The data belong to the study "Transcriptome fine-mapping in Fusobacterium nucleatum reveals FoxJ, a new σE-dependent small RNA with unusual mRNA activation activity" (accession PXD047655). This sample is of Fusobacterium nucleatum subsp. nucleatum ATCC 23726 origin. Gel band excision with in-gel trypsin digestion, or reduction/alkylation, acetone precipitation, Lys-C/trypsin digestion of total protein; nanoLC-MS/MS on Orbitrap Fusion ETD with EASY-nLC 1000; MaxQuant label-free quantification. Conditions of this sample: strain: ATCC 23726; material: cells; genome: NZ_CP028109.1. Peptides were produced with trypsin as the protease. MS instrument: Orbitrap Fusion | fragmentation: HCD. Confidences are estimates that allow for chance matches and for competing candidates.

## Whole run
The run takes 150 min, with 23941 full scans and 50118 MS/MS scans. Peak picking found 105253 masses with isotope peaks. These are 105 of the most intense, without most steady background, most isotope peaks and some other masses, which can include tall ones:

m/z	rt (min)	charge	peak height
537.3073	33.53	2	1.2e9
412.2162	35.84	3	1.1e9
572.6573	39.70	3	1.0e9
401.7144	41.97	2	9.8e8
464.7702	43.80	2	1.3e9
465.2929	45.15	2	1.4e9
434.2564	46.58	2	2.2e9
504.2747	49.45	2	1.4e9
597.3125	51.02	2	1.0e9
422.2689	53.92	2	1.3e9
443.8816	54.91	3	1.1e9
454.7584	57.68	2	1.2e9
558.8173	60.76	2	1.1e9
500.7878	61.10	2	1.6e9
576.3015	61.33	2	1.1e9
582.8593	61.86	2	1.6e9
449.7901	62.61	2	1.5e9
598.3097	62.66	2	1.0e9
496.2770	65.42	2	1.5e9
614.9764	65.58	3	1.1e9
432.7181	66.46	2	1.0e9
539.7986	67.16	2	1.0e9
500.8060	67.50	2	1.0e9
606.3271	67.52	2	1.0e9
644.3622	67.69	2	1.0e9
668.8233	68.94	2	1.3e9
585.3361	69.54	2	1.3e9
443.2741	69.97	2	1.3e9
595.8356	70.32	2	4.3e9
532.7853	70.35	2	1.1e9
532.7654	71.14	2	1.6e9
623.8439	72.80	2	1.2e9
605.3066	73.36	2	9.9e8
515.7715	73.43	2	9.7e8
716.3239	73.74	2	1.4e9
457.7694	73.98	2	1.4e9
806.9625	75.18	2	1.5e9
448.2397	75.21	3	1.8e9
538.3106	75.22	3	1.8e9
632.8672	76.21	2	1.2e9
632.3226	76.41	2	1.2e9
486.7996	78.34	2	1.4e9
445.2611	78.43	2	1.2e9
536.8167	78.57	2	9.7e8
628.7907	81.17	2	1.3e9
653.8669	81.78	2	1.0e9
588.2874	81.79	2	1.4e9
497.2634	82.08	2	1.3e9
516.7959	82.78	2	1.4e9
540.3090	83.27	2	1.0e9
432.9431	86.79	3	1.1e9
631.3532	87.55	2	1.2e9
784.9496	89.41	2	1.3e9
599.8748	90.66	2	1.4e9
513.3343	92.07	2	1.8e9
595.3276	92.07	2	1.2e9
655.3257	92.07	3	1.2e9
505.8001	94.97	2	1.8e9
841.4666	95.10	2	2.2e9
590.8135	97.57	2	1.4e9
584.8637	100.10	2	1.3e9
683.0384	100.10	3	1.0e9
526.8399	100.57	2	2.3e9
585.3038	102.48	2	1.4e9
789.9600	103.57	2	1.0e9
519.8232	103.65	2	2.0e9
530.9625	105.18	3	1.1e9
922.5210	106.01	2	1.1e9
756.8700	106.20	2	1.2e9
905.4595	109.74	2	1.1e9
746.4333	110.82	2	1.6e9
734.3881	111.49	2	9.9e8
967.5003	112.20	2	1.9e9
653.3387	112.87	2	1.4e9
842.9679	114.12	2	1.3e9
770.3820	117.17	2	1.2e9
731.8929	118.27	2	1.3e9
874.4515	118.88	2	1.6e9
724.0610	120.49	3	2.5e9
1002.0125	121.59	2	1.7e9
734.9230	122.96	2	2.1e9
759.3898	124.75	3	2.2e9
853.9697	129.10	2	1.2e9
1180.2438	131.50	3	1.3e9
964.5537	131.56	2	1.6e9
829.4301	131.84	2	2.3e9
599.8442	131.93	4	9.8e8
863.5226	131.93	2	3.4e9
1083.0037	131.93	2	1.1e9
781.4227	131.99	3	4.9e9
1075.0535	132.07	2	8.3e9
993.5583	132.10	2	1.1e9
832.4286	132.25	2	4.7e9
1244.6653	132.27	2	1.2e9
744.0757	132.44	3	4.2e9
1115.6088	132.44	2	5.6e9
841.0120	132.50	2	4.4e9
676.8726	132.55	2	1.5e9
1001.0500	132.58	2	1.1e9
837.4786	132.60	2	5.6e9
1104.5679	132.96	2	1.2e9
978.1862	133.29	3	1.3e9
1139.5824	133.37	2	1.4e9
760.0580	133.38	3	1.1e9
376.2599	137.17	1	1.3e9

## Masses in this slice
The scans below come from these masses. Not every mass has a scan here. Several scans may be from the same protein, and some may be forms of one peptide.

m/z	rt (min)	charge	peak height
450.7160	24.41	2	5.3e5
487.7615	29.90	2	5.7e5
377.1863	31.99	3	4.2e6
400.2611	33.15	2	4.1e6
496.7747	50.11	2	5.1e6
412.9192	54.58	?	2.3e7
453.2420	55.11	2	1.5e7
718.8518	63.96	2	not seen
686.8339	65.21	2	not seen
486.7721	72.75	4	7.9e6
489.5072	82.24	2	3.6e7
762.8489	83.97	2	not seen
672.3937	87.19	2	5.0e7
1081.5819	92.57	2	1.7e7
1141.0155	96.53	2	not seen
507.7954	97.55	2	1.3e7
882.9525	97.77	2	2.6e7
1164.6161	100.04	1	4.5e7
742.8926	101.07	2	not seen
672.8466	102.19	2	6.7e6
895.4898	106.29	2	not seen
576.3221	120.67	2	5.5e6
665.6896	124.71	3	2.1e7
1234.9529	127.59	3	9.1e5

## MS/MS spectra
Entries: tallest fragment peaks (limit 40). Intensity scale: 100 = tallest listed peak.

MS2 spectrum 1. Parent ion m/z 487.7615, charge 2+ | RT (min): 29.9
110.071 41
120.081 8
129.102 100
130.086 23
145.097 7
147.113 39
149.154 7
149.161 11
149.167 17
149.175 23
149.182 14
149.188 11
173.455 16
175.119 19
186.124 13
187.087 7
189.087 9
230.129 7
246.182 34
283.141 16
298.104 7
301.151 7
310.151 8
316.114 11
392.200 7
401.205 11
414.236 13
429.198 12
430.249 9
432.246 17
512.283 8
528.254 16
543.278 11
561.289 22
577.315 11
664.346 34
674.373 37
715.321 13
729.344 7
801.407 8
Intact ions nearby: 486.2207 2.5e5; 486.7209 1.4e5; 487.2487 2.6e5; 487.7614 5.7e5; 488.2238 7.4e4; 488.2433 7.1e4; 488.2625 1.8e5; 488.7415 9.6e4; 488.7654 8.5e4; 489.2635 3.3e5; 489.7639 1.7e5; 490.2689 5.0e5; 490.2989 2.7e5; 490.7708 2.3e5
What each peak is: 129.102 = y1-18 | 147.113 = y1 | 674.373 = y6 | 246.182 = y2 | 130.086 = y1-17 | 561.289 = y5 | 432.246 = y4 | 283.141 = b3-18 | 414.236 = b4 | 429.198 = IEGE internal | 543.278 = b5 | 316.114 = EGE internal | 430.249 = y8^2 | 729.344 = b7 | 298.104 = EGE-18 internal | 301.151 = b3
Possible identities:
1. DGKIEGEVK: 0.99
From: MORN repeat protein (HMPREF0397_1065, D5RCY0)
Another precursor seems to contribute: TAHSSIMAR, charge 2, m/z 487.25; its peaks: 175.119 = y1 | 310.151 = b3 | 577.315 = y5 | 664.346 = y6 | 801.407 = y7

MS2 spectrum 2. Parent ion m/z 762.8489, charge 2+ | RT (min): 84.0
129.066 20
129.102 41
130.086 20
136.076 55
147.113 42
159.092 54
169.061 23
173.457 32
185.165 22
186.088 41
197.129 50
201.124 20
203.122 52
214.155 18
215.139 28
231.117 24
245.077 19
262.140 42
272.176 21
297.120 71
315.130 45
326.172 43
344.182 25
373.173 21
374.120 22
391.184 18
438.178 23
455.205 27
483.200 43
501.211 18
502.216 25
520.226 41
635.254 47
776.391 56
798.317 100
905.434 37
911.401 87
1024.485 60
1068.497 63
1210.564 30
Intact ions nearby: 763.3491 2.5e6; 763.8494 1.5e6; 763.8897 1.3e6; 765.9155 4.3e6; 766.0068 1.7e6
What each peak is: 798.317 = y6 | 911.401 = y7 | 297.120 = b3-18 | 1024.485 = y8 | 136.076 = immonium Y | 159.092 = immonium W | 635.254 = y5 | 315.130 = b3 | 483.200 = b4-18 | 147.113 = y1 | 262.140 = y2 | 186.088 = GQ internal | 129.102 = y1-18 | 520.226 = y4 | 1210.564 = y9 | 502.216 = y4-18 | 169.061 = b2-18 | 374.120 = DEE internal | 373.173 = y3-18 | 130.086 = y1-17 | 245.077 = DE internal | 501.211 = b4 | 391.184 = y3
Possible identities:
1. EGQWLIYDEEDK: 0.99
From: MORN repeat protein (HMPREF0397_1065, D5RCY0)

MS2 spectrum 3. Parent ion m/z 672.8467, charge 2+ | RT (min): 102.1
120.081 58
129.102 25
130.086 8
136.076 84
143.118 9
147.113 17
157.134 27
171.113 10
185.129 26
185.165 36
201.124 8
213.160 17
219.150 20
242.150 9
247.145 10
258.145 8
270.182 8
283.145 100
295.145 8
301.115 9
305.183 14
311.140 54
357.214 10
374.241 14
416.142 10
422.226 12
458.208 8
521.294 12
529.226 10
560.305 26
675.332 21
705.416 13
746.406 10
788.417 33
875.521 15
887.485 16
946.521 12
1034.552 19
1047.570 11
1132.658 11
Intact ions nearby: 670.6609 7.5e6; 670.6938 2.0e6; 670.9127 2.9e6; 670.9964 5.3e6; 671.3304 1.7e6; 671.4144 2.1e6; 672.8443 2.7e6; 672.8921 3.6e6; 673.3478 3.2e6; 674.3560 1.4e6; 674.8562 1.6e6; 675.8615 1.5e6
What each peak is: 283.145 = a2 | 136.076 = immonium Y | 120.081 = immonium F | 311.140 = b2 | 185.165 = VL-28 internal | 788.417 = y7 | 560.305 = y5 | 129.102 = y1-18 | 675.332 = y6 | 219.150 = FV-28 internal | 1034.552 = y9 | 147.113 = y1 | 213.160 = VL internal | 887.485 = y8 | 374.241 = y3 | 416.142 = DGEN internal | 247.145 = FV internal | 357.214 = y3-17 | 301.115 = GEN internal | 130.086 = y1-17 | 295.145 = FF internal | 458.208 = b3
Possible identities:
1. YFFVLDGENIK: 0.99
From: 3-deoxy-7-phosphoheptulonate synthase (aroF, D5RB66)
Another precursor seems to contribute: ALLTSIDNLVSAK, charge 2, m/z 672.89; its peaks: 185.129 = b2 | 305.183 = y3 | 746.406 = y7 | 946.521 = y9 | 1047.570 = y10

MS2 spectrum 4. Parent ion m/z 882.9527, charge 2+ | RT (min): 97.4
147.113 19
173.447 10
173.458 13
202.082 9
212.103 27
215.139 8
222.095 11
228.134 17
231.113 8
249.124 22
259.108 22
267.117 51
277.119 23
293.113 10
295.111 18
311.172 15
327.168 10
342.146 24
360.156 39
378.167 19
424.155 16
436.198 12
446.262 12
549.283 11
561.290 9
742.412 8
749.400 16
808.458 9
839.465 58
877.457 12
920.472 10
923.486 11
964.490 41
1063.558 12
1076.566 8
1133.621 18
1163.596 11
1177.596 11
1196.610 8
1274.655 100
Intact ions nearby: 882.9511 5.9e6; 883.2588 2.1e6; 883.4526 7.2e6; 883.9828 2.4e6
What each peak is: 1274.655 = y11 | 964.490 = y8 | 360.156 = b3-18 | 212.103 = PN internal | 277.119 = b2 | 249.124 = a2 | 259.108 = b2-18 | 378.167 = b3 | 749.400 = y6 | 311.172 = PNV internal | 1063.558 = y9 | 877.457 = y7 | 436.198 = y3 | 1177.596 = y10 | 549.283 = y4 | 215.139 = TL internal
Possible identities:
1. EFTLPNVSQTVIC[Carbamidomethyl]TR: 0.99
From: Precorrin-4 C(11)-methyltransferase (cobM, D5R9Z9)

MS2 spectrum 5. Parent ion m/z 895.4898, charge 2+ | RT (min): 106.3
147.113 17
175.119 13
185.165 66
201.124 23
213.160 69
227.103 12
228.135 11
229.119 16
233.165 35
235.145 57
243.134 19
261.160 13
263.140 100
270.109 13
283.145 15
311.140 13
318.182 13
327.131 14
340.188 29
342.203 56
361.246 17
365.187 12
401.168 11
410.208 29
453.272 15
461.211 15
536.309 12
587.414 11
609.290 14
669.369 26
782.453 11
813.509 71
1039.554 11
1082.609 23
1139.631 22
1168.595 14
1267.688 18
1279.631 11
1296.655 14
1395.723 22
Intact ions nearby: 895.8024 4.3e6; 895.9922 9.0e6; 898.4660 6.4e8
What each peak is: 263.140 = b2 | 813.509 = y7 | 235.145 = a2 | 410.208 = b3 | 340.188 = PEL internal | 1082.609 = y10 | 1139.631 = y11 | 1267.688 = y13 | 361.246 = y3 | 147.113 = y1 | 453.272 = PELI internal | 327.131 = GPGD internal | 609.290 = PGDPEL internal | 318.182 = FIG internal | 270.109 = PGD internal | 587.414 = y5
Possible identities:
1. VYFIGAGPGDPELITIK: 0.99
From: Precorrin-4 C(11)-methyltransferase (cobM, D5R9Z9)

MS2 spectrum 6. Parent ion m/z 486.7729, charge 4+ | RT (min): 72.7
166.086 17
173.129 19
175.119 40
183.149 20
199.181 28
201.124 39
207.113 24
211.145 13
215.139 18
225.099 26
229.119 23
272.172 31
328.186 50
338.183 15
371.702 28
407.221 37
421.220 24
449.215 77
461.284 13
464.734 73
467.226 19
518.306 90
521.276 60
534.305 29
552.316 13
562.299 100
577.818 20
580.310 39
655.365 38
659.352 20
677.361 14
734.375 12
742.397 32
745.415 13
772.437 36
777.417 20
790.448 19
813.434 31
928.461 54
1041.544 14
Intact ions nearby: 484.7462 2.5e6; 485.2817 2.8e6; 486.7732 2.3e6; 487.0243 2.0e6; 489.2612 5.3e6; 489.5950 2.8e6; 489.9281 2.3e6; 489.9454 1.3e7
What each peak is: 562.299 = b5-18 | 518.306 = y5 | 449.215 = b4-18 | 464.734 = y9^2 | 521.276 = y10^2 | 928.461 = y9 | 328.186 = y6^2 | 175.119 = y1 | 201.124 = LS internal | 580.310 = b5 | 655.365 = y6 | 407.221 = y8^2 | 772.437 = b7-18 | 742.397 = y7 | 813.434 = y8 | 371.702 = y7^2 | 225.099 = SH internal | 229.119 = ID internal | 577.818 = y11^2 | 659.352 = b6-18 | 183.149 = LP-28 internal | 790.448 = b7 | 173.129 = LS-28 internal | 467.226 = b4 | 215.139 = a2 | 338.183 = LSH internal | 677.361 = b6 | 1041.544 = y10 | 552.316 = a5 | 211.145 = LP internal | 461.284 = y4
Possible identities:
1. ELSHLPIIIDASHGTGKR: 0.99
From: 3-deoxy-7-phosphoheptulonate synthase (aroF, D5RB66)

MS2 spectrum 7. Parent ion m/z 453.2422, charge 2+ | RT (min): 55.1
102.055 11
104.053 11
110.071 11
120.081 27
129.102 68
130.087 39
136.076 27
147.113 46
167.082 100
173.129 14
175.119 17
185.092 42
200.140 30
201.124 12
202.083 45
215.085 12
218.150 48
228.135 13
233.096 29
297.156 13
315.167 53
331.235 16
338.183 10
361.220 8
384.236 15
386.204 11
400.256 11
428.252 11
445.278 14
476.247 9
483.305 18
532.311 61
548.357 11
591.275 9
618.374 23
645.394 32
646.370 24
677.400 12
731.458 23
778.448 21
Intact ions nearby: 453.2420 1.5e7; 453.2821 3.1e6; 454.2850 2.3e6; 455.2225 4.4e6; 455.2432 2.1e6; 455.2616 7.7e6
What each peak is: 129.102 = y1-18 | 532.311 = y5 | 315.167 = LSN internal | 218.150 = y2 | 147.113 = y1 | 130.087 = y1-17 | 645.394 = y6 | 200.140 = y2-18 | 233.096 = a2 | 331.235 = y3 | 445.278 = y4 | 297.156 = LSN-18 internal | 201.124 = y2-17 | 428.252 = y4-17 | 104.053 = immonium M | 102.055 = a1 | 386.204 = SNIA internal
Possible identities:
1. EMLSNIAK: 0.99
From: 3-deoxy-7-phosphoheptulonate synthase (aroF, D5RB66)

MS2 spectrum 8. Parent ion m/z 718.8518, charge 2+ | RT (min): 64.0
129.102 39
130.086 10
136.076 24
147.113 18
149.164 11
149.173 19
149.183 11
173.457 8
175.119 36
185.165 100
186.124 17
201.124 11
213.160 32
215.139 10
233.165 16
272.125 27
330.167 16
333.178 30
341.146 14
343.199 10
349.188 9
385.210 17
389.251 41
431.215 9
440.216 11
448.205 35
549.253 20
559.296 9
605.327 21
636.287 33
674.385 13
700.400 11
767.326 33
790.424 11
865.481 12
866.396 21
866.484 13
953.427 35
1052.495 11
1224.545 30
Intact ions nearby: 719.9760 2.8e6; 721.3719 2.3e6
What each peak is: 185.165 = a2 | 129.102 = y1-18 | 448.205 = y4 | 953.427 = y9 | 767.326 = y7 | 636.287 = y6 | 213.160 = b2 | 333.178 = y3 | 1224.545 = y12 | 272.125 = VGD internal | 866.396 = y8 | 549.253 = y5 | 147.113 = y1 | 385.210 = b4 | 1052.495 = y10 | 130.086 = y1-17
Possible identities:
1. LVGDVSVMSTN[Deamidated]GEK: 0.98
From: MORN repeat protein (HMPREF0397_1065, D5RCY0)

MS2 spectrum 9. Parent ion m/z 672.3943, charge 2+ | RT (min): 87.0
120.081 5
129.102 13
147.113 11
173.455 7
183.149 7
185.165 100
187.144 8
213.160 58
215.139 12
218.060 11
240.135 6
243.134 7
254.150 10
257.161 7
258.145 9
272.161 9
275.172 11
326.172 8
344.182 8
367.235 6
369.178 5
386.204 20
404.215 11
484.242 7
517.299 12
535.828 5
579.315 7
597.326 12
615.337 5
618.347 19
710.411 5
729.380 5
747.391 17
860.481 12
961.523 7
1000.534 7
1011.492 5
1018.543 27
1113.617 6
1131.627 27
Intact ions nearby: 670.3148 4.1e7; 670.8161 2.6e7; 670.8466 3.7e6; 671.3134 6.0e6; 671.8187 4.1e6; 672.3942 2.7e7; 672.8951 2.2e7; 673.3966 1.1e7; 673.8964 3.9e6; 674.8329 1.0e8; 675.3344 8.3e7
What each peak is: 185.165 = a2 | 213.160 = b2 | 1018.543 = y9 | 1131.627 = y10 | 386.204 = y3-18 | 618.347 = y5 | 747.391 = y6 | 129.102 = y1-18 | 860.481 = y7 | 215.139 = TL internal | 517.299 = y4 | 404.215 = y3 | 275.172 = y2 | 147.113 = y1 | 254.150 = LGT-18 internal | 258.145 = y2-17 | 272.161 = LGT internal | 187.144 = TL-28 internal | 326.172 = TLE-18 internal | 344.182 = TLE internal | 243.134 = LE internal | 961.523 = y8 | 257.161 = y2-18 | 1000.534 = y9-18 | 1113.617 = y10-18 | 729.380 = y6-18
Possible identities:
1. IVLGTLETIEQK: 0.99
From: Precorrin-4 C(11)-methyltransferase (cobM, D5R9Z9)

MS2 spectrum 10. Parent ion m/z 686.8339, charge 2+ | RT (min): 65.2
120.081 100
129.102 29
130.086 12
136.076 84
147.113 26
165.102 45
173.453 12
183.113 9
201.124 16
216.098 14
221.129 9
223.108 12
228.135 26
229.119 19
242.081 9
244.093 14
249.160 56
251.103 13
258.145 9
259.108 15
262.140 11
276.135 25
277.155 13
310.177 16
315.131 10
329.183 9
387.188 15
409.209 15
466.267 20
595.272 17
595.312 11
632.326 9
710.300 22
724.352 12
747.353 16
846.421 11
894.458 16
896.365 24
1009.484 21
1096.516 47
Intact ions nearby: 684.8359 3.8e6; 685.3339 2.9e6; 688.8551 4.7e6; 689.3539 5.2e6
What each peak is: 136.076 = immonium Y | 249.160 = a2 | 1096.516 = y10 | 129.102 = y1-18 | 147.113 = y1 | 1009.484 = y9 | 466.267 = y4 | 894.458 = y8 | 310.177 = y2 | 277.155 = b2 | 130.086 = y1-17 | 724.352 = y6 | 595.312 = y5
Possible identities:
1. IYSN[Deamidated]GLEEGVYK: 0.99
From: MORN repeat protein (HMPREF0397_1065, D5RCY0)

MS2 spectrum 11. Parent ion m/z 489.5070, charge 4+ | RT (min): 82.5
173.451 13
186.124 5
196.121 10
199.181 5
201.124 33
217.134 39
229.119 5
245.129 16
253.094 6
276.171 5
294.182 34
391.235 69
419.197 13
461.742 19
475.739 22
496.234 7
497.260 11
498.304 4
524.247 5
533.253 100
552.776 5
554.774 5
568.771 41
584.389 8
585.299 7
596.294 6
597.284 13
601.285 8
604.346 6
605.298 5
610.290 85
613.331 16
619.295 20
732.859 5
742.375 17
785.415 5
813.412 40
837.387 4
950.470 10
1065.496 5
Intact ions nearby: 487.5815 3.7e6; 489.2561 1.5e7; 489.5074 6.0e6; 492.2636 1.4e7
What each peak is: none
Possible identities: no confident match

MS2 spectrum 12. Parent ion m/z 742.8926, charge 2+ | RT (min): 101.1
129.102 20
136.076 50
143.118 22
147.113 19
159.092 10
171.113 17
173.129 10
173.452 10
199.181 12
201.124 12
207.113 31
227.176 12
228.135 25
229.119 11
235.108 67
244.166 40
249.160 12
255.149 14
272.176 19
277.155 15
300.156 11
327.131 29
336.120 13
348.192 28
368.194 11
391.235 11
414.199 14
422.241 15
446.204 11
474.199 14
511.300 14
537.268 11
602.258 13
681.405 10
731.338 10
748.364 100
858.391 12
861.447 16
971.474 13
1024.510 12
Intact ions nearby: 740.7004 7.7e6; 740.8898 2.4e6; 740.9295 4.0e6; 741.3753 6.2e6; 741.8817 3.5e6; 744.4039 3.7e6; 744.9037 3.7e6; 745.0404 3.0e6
What each peak is: 748.364 = y6 | 235.108 = b2 | 136.076 = immonium Y | 207.113 = a2 | 327.131 = PND internal | 348.192 = b3 | 129.102 = y1-18 | 147.113 = y1 | 861.447 = y7 | 422.241 = y3 | 277.155 = LY internal | 474.199 = PNDF internal | 602.258 = PNDFQ internal | 199.181 = IL-28 internal | 1024.510 = y8 | 249.160 = LY-28 internal | 227.176 = IL internal | 537.268 = y4 | 731.338 = y6-17
Possible identities:
1. YAILYIPNDFQK: 0.99
From: 3-deoxy-7-phosphoheptulonate synthase (aroF, D5RB66)

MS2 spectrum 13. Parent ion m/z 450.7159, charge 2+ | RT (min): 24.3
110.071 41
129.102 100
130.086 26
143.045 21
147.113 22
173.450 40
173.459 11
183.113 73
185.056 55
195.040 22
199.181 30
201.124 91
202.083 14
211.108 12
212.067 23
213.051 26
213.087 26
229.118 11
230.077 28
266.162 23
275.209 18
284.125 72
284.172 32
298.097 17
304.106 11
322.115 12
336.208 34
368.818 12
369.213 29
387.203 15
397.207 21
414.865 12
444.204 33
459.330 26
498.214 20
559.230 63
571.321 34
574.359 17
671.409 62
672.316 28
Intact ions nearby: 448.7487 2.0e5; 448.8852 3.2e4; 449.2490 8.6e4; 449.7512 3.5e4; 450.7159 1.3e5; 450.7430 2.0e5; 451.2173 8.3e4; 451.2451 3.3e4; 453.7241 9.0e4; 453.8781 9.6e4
What each peak is: 129.102 = y1-18 | 201.124 = a2 | 559.230 = y4 | 110.071 = immonium H | 444.204 = y3 | 284.172 = y2 | 672.316 = y5 | 130.086 = y1-17 | 266.162 = y2-18 | 147.113 = y1 | 211.108 = b2-18 | 229.118 = b2
Possible identities:
1. EVIDC[Carbamidomethyl]HK: 0.99
From: Precorrin-4 C(11)-methyltransferase (cobM, D5R9Z9)

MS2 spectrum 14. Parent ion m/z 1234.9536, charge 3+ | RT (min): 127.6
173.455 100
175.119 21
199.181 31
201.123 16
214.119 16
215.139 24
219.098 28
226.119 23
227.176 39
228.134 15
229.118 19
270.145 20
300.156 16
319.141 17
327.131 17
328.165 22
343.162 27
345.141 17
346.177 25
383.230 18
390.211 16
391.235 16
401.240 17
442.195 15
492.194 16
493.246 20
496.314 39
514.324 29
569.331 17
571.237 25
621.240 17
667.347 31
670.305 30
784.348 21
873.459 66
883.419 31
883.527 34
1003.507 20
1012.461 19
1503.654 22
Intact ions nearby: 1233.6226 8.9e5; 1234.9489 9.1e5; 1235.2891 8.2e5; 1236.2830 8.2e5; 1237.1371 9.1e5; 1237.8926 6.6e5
What each peak is: none
Possible identities: unassigned

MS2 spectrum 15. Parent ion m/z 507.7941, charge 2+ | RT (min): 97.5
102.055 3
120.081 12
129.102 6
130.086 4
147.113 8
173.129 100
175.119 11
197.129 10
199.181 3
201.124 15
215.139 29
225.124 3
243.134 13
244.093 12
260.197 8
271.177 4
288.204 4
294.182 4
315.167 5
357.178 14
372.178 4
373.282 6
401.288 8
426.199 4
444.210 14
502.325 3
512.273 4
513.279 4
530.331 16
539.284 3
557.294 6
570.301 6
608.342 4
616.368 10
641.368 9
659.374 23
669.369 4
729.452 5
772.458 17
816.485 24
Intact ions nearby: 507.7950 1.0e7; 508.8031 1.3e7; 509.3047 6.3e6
What each peak is: 215.139 = a2 | 659.374 = y5 | 772.458 = y6 | 530.331 = y4 | 243.134 = b2 | 175.119 = y1 | 641.368 = y5-18 | 401.288 = y3 | 288.204 = y2 | 372.178 = LEE internal | 271.177 = y2-17 | 225.124 = b2-18 | 102.055 = a1
Possible identities:
1. ELLEELIR: 0.99
From: Ethanolamine utilization protein EutQ (eutQ, D5RF27)

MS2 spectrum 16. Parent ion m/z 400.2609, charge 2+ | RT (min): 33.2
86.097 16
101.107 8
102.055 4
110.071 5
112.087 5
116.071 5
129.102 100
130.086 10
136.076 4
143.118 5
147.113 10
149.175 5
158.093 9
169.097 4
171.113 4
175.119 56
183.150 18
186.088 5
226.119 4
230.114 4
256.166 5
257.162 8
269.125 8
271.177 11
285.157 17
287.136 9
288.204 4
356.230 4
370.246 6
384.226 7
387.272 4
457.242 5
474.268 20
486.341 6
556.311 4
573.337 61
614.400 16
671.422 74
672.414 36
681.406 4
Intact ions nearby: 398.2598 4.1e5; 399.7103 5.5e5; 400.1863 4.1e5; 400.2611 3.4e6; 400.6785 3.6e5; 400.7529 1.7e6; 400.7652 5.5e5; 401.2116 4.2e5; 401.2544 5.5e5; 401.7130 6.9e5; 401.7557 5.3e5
What each peak is: 671.422 = y7 | 175.119 = y1 | 285.157 = GGAV internal | 86.097 = immonium L/I | 614.400 = y6 | 271.177 = y2-17 | 158.093 = y1-17 | 101.107 = a1 | 370.246 = y3-17 | 486.341 = y4 | 186.088 = GGA internal | 112.087 = immonium R-17 | 169.097 = b2-17 | 288.204 = y2 | 387.272 = y3 | 226.119 = b3-17
Possible identities:
1. KGGAVVLR: 0.99
From: 3-deoxy-7-phosphoheptulonate synthase (aroF, D5RB66)

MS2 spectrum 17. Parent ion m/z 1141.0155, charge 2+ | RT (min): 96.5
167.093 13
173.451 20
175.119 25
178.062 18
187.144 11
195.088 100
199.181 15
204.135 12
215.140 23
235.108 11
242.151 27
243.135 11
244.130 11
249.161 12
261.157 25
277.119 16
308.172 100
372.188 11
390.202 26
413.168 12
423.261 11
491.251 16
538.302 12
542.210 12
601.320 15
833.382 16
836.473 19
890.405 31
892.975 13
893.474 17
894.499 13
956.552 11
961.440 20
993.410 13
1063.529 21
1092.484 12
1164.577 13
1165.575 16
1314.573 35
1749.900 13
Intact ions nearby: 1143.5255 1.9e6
What each peak is: 308.172 = b3 | 195.088 = b2 | 890.405 = y8 | 390.202 = y3 | 261.157 = y2 | 961.440 = y9 | 833.382 = y7 | 167.093 = a2 | 1092.484 = y10 | 244.130 = y2-17 | 372.188 = y3-18
Possible identities:
1. GHLIGGDNFMFMAGPC[Carbamidomethyl]SVENK: 0.90
From: 3-deoxy-7-phosphoheptulonate synthase (aroF, D5RB66)

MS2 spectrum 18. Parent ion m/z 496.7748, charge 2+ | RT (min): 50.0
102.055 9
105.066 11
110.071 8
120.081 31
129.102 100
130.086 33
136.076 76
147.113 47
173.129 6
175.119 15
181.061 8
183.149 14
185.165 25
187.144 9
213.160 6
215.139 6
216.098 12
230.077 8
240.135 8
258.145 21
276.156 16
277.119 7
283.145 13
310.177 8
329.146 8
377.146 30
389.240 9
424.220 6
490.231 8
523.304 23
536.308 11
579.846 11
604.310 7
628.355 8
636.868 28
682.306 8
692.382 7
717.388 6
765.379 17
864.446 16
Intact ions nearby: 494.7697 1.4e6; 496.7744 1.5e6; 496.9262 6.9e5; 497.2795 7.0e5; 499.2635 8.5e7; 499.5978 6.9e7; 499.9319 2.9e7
What each peak is: 129.102 = y1-18 | 147.113 = y1 | 130.086 = y1-17 | 120.081 = immonium F | 377.146 = NDF internal | 258.145 = y2-18 | 765.379 = y6 | 276.156 = y2 | 864.446 = y7 | 536.308 = y4 | 389.240 = y3 | 102.055 = immonium E | 329.146 = VND internal | 490.231 = NDFL internal | 604.310 = b5 | 717.388 = b6
Possible identities:
1. KVNDFLEK: 0.99
From: 3-deoxy-7-phosphoheptulonate synthase (aroF, D5RB66)

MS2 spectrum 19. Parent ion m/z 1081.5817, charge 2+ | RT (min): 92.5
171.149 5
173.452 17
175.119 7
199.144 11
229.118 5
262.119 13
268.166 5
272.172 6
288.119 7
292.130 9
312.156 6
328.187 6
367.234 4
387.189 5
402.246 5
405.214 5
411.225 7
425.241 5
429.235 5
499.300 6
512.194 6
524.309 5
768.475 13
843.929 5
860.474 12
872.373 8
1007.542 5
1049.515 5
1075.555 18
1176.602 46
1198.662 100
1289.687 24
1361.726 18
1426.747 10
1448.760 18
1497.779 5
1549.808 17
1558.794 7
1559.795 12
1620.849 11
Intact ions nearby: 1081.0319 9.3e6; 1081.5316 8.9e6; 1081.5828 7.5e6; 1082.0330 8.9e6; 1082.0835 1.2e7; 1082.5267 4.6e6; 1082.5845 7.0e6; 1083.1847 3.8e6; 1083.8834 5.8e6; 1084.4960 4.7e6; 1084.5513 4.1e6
What each peak is: 1198.662 = y11 | 1361.726 = y12 | 1448.760 = y13 | 1549.808 = y14 | 768.475 = y7 | 1620.849 = y15 | 199.144 = b2 | 175.119 = y1 | 411.225 = b4-18 | 328.187 = b3 | 402.246 = y3 | 429.235 = b4 | 171.149 = a2 | 524.309 = b5-18 | 229.118 = VE internal | 268.166 = PVA internal | 367.234 = PVAV internal
Possible identities:
1. VVETLATSYPMTTPVAVVQR: 0.99
From: Precorrin-4 C(11)-methyltransferase (cobM, D5R9Z9)

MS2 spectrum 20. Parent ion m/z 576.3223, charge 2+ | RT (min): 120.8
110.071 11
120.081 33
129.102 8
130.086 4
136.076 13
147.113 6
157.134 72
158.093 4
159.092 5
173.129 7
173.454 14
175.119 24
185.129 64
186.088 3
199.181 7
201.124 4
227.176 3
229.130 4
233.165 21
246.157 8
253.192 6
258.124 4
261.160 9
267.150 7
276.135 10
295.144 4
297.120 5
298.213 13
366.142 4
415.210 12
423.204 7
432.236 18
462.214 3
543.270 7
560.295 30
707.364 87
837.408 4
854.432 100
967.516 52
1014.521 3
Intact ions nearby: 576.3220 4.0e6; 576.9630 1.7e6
What each peak is: 854.432 = y6 | 707.364 = y5 | 157.134 = a2 | 185.129 = b2 | 967.516 = y7 | 120.081 = immonium F | 560.295 = y4 | 175.119 = y1 | 233.165 = LF-28 internal | 432.236 = y3 | 298.213 = b3 | 415.210 = y3-17 | 276.135 = FQ internal | 261.160 = LF internal | 246.157 = y2 | 423.204 = FFQ internal | 267.150 = FF-28 internal | 543.270 = y4-17 | 199.181 = LL-28 internal | 159.092 = immonium W | 229.130 = y2-17 | 158.093 = y1-17 | 295.144 = FF internal | 837.408 = y6-17 | 258.124 = WA internal | 227.176 = LL internal | 462.214 = FQW internal
Possible identities:
1. ALLFFQWAR: 0.99
From: Acyl-CoA thioester hydrolase, YbgC/YbaW family (HMPREF0397_0978, D5RCP3)

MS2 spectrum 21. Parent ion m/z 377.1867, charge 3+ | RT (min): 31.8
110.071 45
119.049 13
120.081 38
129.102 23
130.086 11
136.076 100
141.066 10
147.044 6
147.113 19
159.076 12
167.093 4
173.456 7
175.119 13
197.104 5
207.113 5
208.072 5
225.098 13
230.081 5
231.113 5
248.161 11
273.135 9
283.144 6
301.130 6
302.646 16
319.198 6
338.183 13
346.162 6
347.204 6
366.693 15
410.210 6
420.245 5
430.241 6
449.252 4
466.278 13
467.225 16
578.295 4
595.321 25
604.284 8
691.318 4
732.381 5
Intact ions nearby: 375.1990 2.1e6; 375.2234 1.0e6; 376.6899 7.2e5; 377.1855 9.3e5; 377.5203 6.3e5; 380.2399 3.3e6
What each peak is: 136.076 = immonium Y | 110.071 = immonium H | 120.081 = immonium F | 595.321 = y4 | 129.102 = y1-18 | 147.113 = y1 | 366.693 = y5^2 | 225.098 = SH internal | 466.278 = y3 | 130.086 = y1-17 | 283.144 = a2 | 410.210 = y6^2 | 732.381 = y5 | 197.104 = SH-28 internal | 449.252 = y3-17 | 578.295 = y4-17
Possible identities:
1. YFSHEYRK: 0.99
From: Precorrin-4 C(11)-methyltransferase (cobM, D5R9Z9)

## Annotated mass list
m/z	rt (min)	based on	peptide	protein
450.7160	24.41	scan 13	EVIDC[Carbamidomethyl]HK	cobM
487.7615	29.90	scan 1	DGKIEGEVK	MORN repeat protein (D5RCY0)
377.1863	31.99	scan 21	YFSHEYRK	cobM
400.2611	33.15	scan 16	KGGAVVLR	aroF
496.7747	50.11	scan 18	KVNDFLEK	aroF
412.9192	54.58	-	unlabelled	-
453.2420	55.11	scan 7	EMLSNIAK	aroF
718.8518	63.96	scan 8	LVGDVSVMSTN[Deamidated]GEK	MORN repeat protein (D5RCY0)
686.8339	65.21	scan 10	IYSN[Deamidated]GLEEGVYK	MORN repeat protein (D5RCY0)
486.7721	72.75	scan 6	ELSHLPIIIDASHGTGKR	aroF
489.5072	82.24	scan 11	unlabelled	-
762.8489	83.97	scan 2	EGQWLIYDEEDK	MORN repeat protein (D5RCY0)
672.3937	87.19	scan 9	IVLGTLETIEQK	cobM
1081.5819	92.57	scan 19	VVETLATSYPMTTPVAVVQR	cobM
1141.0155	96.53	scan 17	GHLIGGDNFMFMAGPC[Carbamidomethyl]SVENK	aroF
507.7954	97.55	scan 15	ELLEELIR	eutQ
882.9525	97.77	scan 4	EFTLPNVSQTVIC[Carbamidomethyl]TR	cobM
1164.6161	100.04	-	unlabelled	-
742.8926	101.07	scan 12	YAILYIPNDFQK	aroF
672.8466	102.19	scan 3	YFFVLDGENIK	aroF
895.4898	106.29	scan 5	VYFIGAGPGDPELITIK	cobM
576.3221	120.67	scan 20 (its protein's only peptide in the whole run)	ALLFFQWAR	Acyl-CoA thioester hydrolase, YbgC/YbaW family (D5RCP3) (rests on one peptide)
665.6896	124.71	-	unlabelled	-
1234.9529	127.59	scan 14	unlabelled	-

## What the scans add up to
- Scans 1, 2, 8 and 10: 4 peptides of MORN repeat protein (HMPREF0397_1065, D5RCY0). These scans cover residues 68-76, 197-208, 214-225 and 292-305 of its 606 residues.
- Scans 3, 6, 7, 12, 16, 17 and 18: 7 peptides of 3-deoxy-7-phosphoheptulonate synthase (aroF, D5RB66). These scans cover residues 13-20, 25-47, 84-112, 116-123 and 257-274 of its 334 residues.
- Scans 4, 5, 9, 13, 19 and 21: 6 peptides of Precorrin-4 C(11)-methyltransferase (cobM, D5R9Z9). These scans cover residues 8-24, 45-51, 128-142, 177-196, 204-215 and 246-253 of its 257 residues.